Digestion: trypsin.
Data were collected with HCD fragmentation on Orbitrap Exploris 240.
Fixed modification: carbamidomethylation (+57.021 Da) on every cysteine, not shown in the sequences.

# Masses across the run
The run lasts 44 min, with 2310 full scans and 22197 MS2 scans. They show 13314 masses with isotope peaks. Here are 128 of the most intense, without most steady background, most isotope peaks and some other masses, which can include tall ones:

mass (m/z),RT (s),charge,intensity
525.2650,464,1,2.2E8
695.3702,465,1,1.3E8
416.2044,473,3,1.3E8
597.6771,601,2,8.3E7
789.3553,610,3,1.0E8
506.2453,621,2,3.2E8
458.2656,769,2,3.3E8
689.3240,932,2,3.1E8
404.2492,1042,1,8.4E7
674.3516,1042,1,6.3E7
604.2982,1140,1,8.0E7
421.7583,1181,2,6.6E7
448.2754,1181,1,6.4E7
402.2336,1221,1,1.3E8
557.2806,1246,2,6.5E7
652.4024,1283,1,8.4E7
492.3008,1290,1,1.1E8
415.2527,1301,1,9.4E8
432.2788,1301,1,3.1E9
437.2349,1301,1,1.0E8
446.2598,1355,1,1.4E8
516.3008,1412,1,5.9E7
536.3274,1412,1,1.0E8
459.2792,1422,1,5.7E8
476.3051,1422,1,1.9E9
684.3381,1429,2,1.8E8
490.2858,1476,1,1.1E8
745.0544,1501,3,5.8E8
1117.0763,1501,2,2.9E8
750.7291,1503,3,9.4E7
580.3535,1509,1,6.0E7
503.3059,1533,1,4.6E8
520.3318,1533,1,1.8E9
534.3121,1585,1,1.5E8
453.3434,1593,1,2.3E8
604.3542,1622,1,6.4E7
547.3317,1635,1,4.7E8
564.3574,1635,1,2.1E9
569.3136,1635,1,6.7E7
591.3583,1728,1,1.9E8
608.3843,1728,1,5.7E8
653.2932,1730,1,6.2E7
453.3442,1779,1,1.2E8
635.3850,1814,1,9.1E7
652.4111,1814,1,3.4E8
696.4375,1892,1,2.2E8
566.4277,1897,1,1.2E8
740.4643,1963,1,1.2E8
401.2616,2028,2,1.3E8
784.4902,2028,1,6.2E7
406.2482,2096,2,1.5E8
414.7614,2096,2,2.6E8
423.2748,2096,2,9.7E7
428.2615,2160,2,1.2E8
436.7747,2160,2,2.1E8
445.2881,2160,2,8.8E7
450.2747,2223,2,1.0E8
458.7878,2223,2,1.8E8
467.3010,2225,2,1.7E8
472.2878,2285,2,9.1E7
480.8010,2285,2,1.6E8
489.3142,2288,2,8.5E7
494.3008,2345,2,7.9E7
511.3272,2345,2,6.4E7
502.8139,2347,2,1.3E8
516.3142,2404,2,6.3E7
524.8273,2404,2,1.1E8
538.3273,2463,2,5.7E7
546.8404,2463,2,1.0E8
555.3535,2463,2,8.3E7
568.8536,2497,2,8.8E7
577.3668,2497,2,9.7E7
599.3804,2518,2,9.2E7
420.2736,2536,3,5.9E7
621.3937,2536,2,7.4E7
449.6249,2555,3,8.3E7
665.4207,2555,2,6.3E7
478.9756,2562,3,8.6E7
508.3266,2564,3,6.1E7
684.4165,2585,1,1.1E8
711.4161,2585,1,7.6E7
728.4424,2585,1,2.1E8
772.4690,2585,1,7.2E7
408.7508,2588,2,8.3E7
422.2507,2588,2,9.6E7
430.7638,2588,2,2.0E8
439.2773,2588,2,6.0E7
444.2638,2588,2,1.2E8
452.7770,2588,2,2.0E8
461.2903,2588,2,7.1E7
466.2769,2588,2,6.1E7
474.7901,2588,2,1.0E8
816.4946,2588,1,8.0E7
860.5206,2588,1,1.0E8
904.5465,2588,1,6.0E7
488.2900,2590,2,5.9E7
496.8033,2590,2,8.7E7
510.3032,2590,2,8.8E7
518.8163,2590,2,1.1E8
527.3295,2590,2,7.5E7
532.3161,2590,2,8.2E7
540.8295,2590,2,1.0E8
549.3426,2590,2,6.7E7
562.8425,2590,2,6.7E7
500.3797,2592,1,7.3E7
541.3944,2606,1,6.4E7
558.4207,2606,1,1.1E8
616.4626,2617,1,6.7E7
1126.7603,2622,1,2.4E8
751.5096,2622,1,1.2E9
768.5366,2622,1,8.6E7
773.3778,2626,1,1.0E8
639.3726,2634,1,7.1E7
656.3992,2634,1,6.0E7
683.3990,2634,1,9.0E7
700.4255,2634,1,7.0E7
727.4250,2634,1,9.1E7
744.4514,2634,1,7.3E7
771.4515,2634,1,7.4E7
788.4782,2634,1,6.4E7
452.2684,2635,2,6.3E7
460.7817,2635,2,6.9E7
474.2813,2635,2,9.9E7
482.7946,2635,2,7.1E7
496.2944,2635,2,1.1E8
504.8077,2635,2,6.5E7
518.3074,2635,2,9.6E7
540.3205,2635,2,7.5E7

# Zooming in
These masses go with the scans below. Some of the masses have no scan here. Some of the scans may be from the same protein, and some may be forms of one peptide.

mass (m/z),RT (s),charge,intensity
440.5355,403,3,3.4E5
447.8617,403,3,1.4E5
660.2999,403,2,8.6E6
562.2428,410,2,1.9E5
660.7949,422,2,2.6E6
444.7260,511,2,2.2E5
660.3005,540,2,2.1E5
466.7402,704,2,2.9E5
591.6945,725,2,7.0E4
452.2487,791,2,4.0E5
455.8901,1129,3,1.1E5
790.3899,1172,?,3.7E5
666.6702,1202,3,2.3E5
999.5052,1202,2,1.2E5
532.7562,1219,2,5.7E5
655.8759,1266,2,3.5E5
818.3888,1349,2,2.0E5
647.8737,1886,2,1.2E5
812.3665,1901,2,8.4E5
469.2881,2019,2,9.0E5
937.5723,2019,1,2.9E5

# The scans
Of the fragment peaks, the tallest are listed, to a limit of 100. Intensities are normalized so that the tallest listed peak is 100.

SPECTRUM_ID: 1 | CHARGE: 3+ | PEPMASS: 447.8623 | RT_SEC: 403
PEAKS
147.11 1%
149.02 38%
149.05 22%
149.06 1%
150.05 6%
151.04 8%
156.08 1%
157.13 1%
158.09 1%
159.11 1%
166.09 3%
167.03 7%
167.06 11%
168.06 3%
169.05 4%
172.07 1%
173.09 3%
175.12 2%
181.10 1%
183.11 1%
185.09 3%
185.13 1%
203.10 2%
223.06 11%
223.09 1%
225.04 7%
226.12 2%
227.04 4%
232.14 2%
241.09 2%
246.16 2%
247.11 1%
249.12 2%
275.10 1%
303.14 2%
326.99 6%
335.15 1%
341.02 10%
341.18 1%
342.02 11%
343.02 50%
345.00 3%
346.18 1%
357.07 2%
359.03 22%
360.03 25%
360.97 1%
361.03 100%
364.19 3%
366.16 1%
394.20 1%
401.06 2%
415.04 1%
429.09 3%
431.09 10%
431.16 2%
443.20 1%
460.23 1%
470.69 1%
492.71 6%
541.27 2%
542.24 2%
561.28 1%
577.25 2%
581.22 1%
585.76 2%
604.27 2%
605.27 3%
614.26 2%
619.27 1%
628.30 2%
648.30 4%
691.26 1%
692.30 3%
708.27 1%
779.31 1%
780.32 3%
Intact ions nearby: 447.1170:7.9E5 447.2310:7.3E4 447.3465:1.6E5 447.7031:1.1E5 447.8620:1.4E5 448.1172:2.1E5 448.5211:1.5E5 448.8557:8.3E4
Interpretation: NGSVSGEGATNNGR and a sodium ion in place of a proton (+21.982 Da), position not fixed by the fragments (prob. 40%)
Ion assignments:
492.71 → y10^2
605.27 → y13-H2O^2
542.24 → y11^2
577.25 → y12-NH3^2
232.14 → y2
175.12 → y1
585.76 → y12^2
241.09 → b3-H2O
614.26 → y13^2
172.07 → b2
443.20 → y4-NH3
158.09 → y1-NH3
346.18 → y3
460.23 → y4
561.28 → y5

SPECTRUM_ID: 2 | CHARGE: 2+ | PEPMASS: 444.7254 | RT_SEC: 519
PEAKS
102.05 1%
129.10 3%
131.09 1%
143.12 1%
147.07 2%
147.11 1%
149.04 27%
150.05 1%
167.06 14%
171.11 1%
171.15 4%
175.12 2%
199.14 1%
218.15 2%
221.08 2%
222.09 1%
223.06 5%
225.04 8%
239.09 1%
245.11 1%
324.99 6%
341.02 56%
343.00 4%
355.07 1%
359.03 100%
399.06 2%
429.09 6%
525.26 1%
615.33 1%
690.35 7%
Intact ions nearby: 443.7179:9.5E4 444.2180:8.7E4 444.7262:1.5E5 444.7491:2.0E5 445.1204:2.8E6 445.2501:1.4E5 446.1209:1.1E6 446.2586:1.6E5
Interpretation: DGEQLQAK (prob. 90%)
Ion assignments:
129.10 → y1-H2O
218.15 → y2
102.05 → immonium E
147.11 → y1

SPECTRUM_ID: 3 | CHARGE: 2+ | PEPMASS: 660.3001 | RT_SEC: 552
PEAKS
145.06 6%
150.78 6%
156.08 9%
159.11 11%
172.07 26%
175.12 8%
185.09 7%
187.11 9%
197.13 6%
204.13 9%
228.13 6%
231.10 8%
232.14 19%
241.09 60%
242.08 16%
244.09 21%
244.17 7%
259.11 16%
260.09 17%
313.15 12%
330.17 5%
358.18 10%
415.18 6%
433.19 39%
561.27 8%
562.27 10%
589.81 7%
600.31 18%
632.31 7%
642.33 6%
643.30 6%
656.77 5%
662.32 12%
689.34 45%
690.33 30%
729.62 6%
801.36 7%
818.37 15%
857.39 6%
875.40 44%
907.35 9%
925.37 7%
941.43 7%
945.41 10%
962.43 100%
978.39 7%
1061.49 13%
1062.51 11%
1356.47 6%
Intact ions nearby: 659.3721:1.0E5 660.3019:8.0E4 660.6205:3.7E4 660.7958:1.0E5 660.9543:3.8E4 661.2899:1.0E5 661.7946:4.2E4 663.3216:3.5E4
Interpretation: NGSVSGEGATNNGR (prob. 99%)
Ion assignments:
962.43 → y10
241.09 → b3-H2O
689.34 → y7
875.40 → y9
172.07 → b2
244.09 → int(GEG)
232.14 → y2
242.08 → b3-NH3
259.11 → b3
818.37 → y8
1061.49 → y11
159.11 → int(SV-CO)
945.41 → y10-NH3
358.18 → b4
187.11 → int(SV)
175.12 → y1
561.27 → y5
632.31 → y6
857.39 → y9-H2O
145.06 → int(GS)

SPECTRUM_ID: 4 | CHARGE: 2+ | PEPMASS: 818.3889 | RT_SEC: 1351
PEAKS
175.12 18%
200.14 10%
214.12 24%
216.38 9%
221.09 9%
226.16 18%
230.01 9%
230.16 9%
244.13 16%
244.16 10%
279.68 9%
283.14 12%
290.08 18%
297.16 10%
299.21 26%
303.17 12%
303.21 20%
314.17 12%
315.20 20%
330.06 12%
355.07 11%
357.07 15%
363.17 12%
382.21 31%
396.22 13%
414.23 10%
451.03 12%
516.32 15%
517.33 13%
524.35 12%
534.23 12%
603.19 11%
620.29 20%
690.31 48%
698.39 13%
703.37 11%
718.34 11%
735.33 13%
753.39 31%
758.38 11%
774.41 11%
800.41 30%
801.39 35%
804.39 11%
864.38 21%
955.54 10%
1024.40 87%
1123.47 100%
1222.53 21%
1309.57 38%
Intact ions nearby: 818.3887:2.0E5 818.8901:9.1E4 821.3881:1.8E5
Interpretation: VGGLSVVCEDSETAGR (prob. 99%)
Ion assignments:
1123.47 → y10
1024.40 → y9
1309.57 → y12
214.12 → b3
864.38 → y8
1222.53 → y11
620.29 → y6
175.12 → y1
735.33 → y7
396.22 → b5-H2O
303.17 → y3
414.23 → b5

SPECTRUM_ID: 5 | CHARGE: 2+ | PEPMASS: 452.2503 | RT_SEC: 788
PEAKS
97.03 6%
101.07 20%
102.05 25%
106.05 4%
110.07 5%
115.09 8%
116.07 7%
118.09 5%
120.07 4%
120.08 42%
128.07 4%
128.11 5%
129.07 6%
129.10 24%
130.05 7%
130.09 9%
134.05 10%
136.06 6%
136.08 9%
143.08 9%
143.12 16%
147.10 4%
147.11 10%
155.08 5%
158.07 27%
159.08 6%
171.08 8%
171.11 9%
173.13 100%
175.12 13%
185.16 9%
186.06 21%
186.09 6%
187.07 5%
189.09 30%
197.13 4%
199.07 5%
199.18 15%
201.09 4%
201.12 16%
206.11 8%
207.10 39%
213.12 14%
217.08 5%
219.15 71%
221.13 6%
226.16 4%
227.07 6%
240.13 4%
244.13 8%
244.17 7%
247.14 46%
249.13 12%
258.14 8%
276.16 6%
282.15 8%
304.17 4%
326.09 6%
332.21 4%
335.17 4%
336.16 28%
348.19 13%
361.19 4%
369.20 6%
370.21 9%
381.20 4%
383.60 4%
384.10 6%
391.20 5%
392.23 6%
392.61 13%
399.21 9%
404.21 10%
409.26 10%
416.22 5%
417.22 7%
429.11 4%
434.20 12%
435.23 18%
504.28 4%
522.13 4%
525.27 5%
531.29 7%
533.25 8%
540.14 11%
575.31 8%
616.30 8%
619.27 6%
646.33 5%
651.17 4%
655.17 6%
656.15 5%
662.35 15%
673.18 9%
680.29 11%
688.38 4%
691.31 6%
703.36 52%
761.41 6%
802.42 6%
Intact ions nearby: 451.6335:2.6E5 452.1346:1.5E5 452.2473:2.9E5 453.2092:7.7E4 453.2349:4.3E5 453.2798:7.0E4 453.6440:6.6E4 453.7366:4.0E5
Interpretation: AAVSAIESR (prob. 90%)
Ion assignments:
102.05 → immonium E
662.35 → y6
175.12 → y1
143.08 → b2
244.13 → y4-NH3^2
115.09 → a2
575.31 → y5
761.41 → y7
504.28 → y4

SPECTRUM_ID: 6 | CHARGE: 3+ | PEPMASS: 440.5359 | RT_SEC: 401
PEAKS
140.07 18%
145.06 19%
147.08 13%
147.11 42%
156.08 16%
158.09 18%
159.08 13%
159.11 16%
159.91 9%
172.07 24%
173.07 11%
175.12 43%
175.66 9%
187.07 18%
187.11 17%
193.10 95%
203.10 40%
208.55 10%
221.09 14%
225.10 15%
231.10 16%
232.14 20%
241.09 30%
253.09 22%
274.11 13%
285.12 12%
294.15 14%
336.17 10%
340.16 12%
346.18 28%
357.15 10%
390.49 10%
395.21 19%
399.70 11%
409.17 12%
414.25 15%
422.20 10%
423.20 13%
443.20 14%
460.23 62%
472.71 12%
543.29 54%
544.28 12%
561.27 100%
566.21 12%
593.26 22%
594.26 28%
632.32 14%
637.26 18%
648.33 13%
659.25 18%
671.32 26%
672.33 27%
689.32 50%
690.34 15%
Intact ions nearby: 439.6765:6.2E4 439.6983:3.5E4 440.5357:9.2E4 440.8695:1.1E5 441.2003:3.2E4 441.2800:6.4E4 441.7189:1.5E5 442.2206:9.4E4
The same neutral mass as scan 3, in a different charge state, but 3 min earlier. Shared peaks include that scan's b2, y1, y2, y5, y6 and y7.
Interpretation: NGSVSGEGATNNGR (prob. 99%)
Ion assignments:
561.27 → y5
460.23 → y4
689.32 → y7
175.12 → y1
241.09 → b3-H2O
346.18 → y3
671.32 → y7-H2O
172.07 → b2
232.14 → y2
158.09 → y1-NH3
632.32 → y6
443.20 → y4-NH3
274.11 → int(SGE)
472.71 → y10-H2O^2
340.16 → b4-H2O
336.17 → y7-H2O^2

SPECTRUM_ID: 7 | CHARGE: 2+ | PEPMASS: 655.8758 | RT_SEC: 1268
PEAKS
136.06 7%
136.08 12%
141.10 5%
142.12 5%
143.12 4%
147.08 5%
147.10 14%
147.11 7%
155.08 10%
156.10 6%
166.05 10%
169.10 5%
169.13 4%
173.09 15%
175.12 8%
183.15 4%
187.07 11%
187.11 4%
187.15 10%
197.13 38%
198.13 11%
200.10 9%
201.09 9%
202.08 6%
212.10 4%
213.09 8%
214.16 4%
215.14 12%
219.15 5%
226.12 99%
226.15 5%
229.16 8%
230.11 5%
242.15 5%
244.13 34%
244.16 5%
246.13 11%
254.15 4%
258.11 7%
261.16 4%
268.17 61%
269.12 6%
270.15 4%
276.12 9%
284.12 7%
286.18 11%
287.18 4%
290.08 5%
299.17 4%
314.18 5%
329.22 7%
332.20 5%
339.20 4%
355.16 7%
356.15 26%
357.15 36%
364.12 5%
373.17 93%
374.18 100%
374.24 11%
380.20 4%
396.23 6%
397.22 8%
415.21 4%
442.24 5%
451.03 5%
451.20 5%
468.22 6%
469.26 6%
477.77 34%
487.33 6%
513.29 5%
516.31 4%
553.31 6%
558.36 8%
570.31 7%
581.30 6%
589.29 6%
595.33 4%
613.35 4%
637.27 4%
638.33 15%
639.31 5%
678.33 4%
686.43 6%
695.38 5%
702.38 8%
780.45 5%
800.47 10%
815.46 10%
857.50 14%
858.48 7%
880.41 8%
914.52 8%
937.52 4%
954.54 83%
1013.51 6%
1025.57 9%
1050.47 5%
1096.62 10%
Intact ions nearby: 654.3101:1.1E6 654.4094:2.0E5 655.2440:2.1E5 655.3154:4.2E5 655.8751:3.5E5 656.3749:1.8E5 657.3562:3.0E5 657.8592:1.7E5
Interpretation: LTAAPGNGAAIGGLK (prob. 99%)
Ion assignments:
226.12 → int(APG)
954.54 → y11
268.17 → b3-H2O
197.13 → b2-H2O
477.77 → y11^2
244.13 → int(TAA)
857.50 → y10
215.14 → b2
286.18 → b3
374.24 → y4
800.47 → y9
1096.62 → y13
187.15 → a2
200.10 → int(GAA)
1025.57 → y12
558.36 → y6
147.11 → y1
487.33 → y5
469.26 → y11-NH3^2
686.43 → y8
242.15 → int(AIG)
513.29 → y12^2
299.17 → int(AIGG)
937.52 → b11
339.20 → b4-H2O

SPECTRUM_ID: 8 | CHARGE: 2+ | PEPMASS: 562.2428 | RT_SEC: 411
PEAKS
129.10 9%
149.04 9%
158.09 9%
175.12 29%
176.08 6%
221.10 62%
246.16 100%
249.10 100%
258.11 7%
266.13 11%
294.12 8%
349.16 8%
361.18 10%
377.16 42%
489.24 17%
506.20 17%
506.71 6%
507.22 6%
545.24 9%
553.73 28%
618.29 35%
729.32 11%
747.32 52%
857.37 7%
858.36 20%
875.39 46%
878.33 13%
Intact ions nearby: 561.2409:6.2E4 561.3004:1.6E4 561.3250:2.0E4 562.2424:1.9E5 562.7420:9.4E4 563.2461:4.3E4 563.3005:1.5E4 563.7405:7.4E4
Interpretation: [Gln->pyro-Glu]-QHQEEQDAR (prob. 99%)
Ion assignments:
246.16 → y2
249.10 → b2
221.10 → a2
747.32 → y6
875.39 → y7
377.16 → b3
618.29 → y5
175.12 → y1
553.73 → precursor-NH3^2
858.36 → y7-NH3
506.20 → b4
489.24 → y4
878.33 → b7
266.13 → int(HQ)
729.32 → y6-H2O
361.18 → y3
158.09 → y1-NH3
349.16 → a3
258.11 → int(QE)
857.37 → y7-H2O

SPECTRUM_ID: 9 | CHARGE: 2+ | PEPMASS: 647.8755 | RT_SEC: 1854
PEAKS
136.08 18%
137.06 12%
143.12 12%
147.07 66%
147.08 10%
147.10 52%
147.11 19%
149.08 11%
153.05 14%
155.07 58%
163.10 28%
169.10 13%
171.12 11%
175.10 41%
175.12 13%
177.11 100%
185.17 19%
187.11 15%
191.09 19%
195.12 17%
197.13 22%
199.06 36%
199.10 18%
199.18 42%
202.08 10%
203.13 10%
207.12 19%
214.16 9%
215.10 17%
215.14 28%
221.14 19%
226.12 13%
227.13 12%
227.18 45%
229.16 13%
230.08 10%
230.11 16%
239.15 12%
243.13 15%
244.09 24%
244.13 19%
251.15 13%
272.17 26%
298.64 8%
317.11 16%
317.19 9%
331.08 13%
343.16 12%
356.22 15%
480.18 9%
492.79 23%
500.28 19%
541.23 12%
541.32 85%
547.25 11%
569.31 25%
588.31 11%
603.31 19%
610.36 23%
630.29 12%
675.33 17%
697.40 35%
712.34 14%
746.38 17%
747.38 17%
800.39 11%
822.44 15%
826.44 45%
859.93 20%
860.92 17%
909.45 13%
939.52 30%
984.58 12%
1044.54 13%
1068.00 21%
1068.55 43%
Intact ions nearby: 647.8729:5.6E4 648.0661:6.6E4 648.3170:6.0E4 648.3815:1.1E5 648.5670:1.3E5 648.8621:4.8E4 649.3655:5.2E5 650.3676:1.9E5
Interpretation: ILEIESPQIPR (prob. 99%)
Ion assignments:
227.18 → b2
826.44 → y7
1068.55 → y9
199.18 → a2
697.40 → y6
939.52 → y8
272.17 → y2
610.36 → y5
356.22 → b3
175.12 → y1

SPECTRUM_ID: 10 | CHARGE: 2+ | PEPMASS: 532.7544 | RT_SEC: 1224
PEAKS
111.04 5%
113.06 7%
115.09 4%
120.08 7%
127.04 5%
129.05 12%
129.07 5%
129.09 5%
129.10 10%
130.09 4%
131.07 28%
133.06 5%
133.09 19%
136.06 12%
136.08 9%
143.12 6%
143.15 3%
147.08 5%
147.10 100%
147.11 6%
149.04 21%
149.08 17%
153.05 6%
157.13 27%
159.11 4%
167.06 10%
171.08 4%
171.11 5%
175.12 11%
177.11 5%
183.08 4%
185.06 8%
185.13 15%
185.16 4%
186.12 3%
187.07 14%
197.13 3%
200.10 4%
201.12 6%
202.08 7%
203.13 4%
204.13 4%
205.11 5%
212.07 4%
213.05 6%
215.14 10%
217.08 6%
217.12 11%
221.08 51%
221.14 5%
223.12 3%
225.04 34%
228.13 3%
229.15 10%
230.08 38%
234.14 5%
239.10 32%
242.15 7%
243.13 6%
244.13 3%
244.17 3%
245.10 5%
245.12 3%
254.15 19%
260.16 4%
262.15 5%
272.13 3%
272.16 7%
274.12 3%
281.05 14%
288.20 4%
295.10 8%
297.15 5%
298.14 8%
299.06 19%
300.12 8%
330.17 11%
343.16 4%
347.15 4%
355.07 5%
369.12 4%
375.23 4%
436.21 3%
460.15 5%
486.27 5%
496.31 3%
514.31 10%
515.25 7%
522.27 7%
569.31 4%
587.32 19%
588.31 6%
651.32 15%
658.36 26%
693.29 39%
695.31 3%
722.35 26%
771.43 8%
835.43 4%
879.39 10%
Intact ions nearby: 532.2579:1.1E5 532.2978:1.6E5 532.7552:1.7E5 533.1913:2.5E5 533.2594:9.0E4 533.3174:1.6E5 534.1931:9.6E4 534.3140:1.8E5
Interpretation: DNLAEM[Oxidation]ISR (prob. 90%)
Ion assignments:
230.08 → b2
722.35 → y6
651.32 → y5
175.12 → y1
771.43 → y7-CH4SO
202.08 → a2
522.27 → y4
213.05 → b2-NH3
262.15 → y2
343.16 → b3
212.07 → b2-H2O
835.43 → y7
375.23 → y3
245.12 → y2-NH3

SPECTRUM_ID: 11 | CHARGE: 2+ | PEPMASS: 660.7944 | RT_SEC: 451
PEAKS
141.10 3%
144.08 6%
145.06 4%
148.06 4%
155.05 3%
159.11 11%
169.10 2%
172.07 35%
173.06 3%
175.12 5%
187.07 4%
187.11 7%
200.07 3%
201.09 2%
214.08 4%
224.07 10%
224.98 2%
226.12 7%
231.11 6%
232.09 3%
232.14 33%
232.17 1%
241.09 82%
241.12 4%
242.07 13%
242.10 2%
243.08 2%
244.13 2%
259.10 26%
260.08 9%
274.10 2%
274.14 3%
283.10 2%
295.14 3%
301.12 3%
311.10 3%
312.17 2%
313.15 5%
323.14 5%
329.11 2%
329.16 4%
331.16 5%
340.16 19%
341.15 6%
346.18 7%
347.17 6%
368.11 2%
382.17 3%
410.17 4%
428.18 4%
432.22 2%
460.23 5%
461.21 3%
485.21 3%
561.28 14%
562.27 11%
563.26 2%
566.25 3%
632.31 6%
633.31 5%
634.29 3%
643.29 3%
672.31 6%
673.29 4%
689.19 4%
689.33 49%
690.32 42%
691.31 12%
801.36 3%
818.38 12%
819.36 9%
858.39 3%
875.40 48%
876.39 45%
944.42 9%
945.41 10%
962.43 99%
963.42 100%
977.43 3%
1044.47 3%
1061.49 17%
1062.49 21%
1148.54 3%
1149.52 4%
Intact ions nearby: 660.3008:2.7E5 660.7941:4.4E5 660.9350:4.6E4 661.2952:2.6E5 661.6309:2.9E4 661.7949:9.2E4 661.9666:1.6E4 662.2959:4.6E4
Interpretation: NGSVSGEGATNN[Deamidated]GR (prob. 40%); alternatively NGSVSGEGATN[Deamidated]NGR (prob. 30%)
Ion assignments (top candidate):
963.42 → y10
241.09 → b3-H2O
876.39 → y9
690.32 → y7
172.07 → b2
232.14 → y2
259.10 → b3
1062.49 → y11
340.16 → b4-H2O
242.07 → b3-NH3
159.11 → int(SV-CO)
562.27 → y5
945.41 → y10-H2O
819.36 → y8
226.12 → int(GSV-H2O)
187.11 → int(SV)
144.08 → a2
341.15 → b4-NH3
231.11 → a3
347.17 → y3
672.31 → y7-H2O
633.31 → y6
175.12 → y1
331.16 → int(GSVS)
187.07 → int(GE)
1149.52 → y12
145.06 → int(GS)
329.16 → y3-H2O
428.18 → b5-NH3
673.29 → y7-NH3
155.05 → b2-NH3
1044.47 → y11-H2O
858.39 → y9-H2O
274.14 → int(SVS)
485.21 → b6-NH3
566.25 → y12-H2O^2
801.36 → y8-H2O
173.06 → int(N[Deamidated]G)
461.21 → y4
274.10 → int(SGE)
244.13 → int(GSV)
169.10 → int(SV-H2O)

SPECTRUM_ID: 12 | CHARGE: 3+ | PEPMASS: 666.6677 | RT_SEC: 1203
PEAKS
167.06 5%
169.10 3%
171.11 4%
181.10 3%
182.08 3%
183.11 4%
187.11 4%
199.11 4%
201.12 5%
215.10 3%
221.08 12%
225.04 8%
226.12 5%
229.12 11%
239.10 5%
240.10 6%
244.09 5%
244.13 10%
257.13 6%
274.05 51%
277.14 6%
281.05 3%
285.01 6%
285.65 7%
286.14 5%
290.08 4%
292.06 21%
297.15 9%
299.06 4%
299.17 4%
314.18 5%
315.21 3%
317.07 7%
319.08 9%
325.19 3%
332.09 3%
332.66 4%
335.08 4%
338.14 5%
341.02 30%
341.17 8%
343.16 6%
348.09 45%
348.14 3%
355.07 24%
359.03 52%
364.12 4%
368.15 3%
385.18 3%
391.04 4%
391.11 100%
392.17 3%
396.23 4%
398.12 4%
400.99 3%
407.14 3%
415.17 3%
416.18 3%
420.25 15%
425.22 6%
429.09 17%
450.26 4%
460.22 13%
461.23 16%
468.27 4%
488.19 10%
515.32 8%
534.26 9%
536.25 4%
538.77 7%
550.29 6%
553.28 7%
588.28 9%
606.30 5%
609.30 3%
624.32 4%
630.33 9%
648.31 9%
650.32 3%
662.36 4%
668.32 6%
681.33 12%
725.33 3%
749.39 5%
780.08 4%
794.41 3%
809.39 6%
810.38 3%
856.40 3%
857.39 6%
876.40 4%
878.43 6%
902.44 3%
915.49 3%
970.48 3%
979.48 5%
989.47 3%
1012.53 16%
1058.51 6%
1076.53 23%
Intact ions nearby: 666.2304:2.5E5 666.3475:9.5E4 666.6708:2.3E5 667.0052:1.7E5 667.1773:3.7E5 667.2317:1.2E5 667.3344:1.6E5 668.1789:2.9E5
Interpretation: GAPAQQQQLPTESM[Oxidation]GPTLK (prob. 90%)
Ion assignments:
1076.53 → y10
681.33 → b7
297.15 → b4
515.32 → y5
538.77 → y10^2
553.28 → b6
809.39 → b8
425.22 → b5
1058.51 → y10-H2O
878.43 → y8
749.39 → y7
226.12 → b3
979.48 → y9
536.25 → b6-NH3
662.36 → y6
915.49 → y9-CH4SO

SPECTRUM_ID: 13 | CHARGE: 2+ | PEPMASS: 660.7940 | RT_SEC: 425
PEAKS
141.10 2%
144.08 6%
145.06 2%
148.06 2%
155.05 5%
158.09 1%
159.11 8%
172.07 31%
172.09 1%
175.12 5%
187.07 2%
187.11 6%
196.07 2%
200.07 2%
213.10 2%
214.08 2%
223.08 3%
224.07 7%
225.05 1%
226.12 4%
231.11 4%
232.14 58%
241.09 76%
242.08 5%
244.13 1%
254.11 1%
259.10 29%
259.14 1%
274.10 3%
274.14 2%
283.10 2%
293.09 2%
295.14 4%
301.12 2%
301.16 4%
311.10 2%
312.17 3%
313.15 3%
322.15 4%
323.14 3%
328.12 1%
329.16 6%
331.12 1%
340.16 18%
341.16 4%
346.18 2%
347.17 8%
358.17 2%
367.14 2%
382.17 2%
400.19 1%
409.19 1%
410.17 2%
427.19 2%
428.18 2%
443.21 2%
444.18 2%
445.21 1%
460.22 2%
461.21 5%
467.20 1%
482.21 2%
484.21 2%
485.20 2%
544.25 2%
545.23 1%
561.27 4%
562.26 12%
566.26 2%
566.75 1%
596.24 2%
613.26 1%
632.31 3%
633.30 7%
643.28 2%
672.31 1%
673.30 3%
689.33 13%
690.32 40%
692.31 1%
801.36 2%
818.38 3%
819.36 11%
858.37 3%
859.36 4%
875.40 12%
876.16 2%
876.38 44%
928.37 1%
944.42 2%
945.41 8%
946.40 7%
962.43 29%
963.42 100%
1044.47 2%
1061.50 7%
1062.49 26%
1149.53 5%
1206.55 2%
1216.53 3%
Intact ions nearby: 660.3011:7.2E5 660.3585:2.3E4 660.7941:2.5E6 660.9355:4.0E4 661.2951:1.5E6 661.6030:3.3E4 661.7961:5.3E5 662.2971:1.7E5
Relative to scan 6, this peptide measures about 0.99 Da heavier. Shared peaks include scan 6's b2, y1 and y2. Moved by the same mass: scan 6's y3 to 347.17, y4 to 461.21, y5 to 562.26, y6 to 633.30, y7 to 690.32.
Interpretation: NGSVSGEGATNN[Deamidated]GR (prob. 95%)
Ion assignments:
963.42 → y10
241.09 → b3-H2O
232.14 → y2
876.38 → y9
690.32 → y7
172.07 → b2
259.10 → b3
1062.49 → y11
340.16 → b4-H2O
562.26 → y5
819.36 → y8
159.11 → int(SV-CO)
347.17 → y3
945.41 → y10-H2O
633.30 → y6
946.40 → y10-NH3
187.11 → int(SV)
144.08 → a2
329.16 → y3-H2O
155.05 → b2-NH3
1149.53 → y12
175.12 → y1
242.08 → b3-NH3
461.21 → y4
226.12 → int(GSV-H2O)
231.11 → a3
859.36 → y9-NH3
858.37 → y9-H2O
274.10 → int(SGE)
673.30 → y7-NH3
145.06 → int(GS)
444.18 → y4-NH3
187.07 → int(GE)
485.20 → b6-NH3
274.14 → int(SVS)
566.26 → y12-H2O^2
358.17 → b4
428.18 → b5-NH3
482.21 → y10^2
427.19 → b5-H2O
1044.47 → y11-H2O
1206.55 → y13
544.25 → y5-H2O
801.36 → y8-H2O
484.21 → b6-H2O
331.12 → int(TNN[Deamidated])
445.21 → b5
158.09 → y1-NH3
244.13 → int(GSV)
672.31 → y7-H2O
566.75 → y12-NH3^2
613.26 → b7-H2O
545.23 → y5-NH3

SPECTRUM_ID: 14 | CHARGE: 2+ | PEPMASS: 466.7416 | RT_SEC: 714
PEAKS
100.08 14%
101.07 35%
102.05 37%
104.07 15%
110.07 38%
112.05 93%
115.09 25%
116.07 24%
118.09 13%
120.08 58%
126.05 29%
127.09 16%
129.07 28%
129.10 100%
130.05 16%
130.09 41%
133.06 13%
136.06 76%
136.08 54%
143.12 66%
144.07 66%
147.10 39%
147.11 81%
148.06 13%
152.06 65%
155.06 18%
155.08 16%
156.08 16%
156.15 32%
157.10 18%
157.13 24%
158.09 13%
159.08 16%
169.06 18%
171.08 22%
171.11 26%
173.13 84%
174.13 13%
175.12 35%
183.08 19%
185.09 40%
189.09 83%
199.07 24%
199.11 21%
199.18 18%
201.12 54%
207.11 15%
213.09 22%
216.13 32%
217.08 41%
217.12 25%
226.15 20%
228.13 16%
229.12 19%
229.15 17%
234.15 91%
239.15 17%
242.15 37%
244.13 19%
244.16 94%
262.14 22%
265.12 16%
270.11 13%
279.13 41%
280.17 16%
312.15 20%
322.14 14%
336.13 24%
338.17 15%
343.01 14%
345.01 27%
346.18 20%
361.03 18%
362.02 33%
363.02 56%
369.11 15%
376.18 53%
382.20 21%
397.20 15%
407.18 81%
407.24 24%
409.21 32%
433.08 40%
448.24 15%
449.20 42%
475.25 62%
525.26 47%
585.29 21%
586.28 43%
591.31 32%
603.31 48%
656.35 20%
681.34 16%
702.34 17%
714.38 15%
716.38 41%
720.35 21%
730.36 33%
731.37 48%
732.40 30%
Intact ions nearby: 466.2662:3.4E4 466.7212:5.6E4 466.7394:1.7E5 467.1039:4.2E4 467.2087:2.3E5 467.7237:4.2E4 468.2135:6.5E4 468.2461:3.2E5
Interpretation: DTLQVNDK (prob. 90%)
Ion assignments:
129.10 → y1-H2O
189.09 → a2
147.11 → y1
475.25 → y4
376.18 → y3
603.31 → y5
586.28 → y5-NH3
716.38 → y6
130.09 → y1-NH3
217.08 → b2
101.07 → immonium Q
199.07 → b2-H2O
262.14 → y2
585.29 → y5-H2O
312.15 → b3-H2O
244.13 → y2-H2O
229.12 → y4-H2O^2

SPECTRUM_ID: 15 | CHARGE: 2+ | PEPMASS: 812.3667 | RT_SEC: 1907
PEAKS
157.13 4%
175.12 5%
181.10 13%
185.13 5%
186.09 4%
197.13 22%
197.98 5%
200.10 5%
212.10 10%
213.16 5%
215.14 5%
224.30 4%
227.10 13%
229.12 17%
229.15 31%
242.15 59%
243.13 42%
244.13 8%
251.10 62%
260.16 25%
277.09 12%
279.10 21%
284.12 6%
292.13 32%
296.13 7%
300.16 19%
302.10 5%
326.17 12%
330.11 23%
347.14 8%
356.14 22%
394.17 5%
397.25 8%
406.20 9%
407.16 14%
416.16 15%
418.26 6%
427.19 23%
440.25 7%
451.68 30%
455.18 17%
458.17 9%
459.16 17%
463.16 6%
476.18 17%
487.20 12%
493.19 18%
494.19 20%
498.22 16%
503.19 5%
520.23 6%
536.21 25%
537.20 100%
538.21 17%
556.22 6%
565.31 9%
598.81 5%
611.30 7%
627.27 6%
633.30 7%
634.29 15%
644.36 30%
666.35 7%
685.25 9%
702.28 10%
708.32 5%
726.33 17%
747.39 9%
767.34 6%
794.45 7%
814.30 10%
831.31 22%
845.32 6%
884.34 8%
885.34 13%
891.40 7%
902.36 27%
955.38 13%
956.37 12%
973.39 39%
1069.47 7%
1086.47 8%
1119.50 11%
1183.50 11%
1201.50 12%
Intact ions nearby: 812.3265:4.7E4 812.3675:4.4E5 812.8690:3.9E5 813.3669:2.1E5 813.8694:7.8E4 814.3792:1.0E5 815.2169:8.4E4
Interpretation: QAM[Oxidation]EPEEAAIDYQI (prob. 99%)
Ion assignments:
242.15 → y2-H2O
243.13 → y2-NH3
973.39 → b9
902.36 → b8
260.16 → y2
330.11 → b3-NH3
427.19 → int(PEEA)
356.14 → int(EPE)
831.31 → b7
300.16 → int(AID)
476.18 → b4
459.16 → b4-NH3
498.22 → int(PEEAA)
407.16 → int(DYQ)
885.34 → b8-NH3
955.38 → b9-H2O
956.37 → b9-NH3
1201.50 → b11
1183.50 → b11-H2O
814.30 → b7-NH3
702.28 → b6
685.25 → b6-NH3
458.17 → b4-H2O
406.20 → y3-NH3
347.14 → b3
1086.47 → b10
884.34 → b8-H2O
1069.47 → b10-NH3
611.30 → int(PEEAAI)
556.22 → b5-NH3
200.10 → b2

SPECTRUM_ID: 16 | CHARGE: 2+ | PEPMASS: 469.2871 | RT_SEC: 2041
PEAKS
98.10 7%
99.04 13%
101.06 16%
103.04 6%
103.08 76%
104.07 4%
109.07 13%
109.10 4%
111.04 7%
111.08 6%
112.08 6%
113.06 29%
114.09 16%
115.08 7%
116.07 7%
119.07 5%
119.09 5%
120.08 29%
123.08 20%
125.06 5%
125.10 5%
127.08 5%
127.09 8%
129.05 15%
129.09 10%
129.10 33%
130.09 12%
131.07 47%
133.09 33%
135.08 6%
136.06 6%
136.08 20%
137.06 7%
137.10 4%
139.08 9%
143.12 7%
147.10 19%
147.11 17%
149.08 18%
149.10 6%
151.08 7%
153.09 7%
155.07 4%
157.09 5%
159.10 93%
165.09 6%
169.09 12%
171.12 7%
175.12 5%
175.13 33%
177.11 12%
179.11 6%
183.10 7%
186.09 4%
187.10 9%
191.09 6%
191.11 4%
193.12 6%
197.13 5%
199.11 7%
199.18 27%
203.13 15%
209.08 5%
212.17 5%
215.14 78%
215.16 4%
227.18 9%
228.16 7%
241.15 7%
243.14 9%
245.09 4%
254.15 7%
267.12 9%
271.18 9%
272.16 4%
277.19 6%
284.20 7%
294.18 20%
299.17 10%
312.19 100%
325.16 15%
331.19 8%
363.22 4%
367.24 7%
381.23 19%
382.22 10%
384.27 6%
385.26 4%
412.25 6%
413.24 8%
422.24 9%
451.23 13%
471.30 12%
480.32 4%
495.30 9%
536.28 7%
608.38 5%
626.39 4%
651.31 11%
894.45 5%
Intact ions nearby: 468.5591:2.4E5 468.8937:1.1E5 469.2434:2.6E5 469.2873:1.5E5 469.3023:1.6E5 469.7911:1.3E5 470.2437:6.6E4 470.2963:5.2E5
Interpretation: LLGAGITPPV (prob. 90%)
Ion assignments:
312.19 → y3
215.14 → y2
199.18 → a2
227.18 → b2
413.24 → y4
284.20 → b3
412.25 → b5
384.27 → a5
197.13 → y2-H2O
608.38 → b7-H2O
626.39 → b7

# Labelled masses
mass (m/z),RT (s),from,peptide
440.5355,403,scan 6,NGSVSGEGATNNGR
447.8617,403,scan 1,NGSVSGEGATNNGR with a sodium ion in place of a proton (+21.982 Da); the site is not settled (only a guess)
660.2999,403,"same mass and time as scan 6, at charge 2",NGSVSGEGATNNGR
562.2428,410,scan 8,[Gln->pyro-Glu]-QHQEEQDAR
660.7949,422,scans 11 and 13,NGSVSGEGATNN[Deamidated]GR
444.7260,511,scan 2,DGEQLQAK
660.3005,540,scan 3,NGSVSGEGATNNGR
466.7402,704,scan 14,DTLQVNDK
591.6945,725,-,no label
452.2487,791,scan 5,AAVSAIESR
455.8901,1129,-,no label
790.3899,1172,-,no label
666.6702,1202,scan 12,GAPAQQQQLPTESM[Oxidation]GPTLK
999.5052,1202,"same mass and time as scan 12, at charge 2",GAPAQQQQLPTESM[Oxidation]GPTLK
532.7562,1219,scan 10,DNLAEM[Oxidation]ISR
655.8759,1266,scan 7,LTAAPGNGAAIGGLK
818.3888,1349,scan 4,VGGLSVVCEDSETAGR
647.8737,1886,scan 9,ILEIESPQIPR
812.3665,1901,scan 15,QAM[Oxidation]EPEEAAIDYQI
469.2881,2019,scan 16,LLGAGITPPV
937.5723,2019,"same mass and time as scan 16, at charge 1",LLGAGITPPV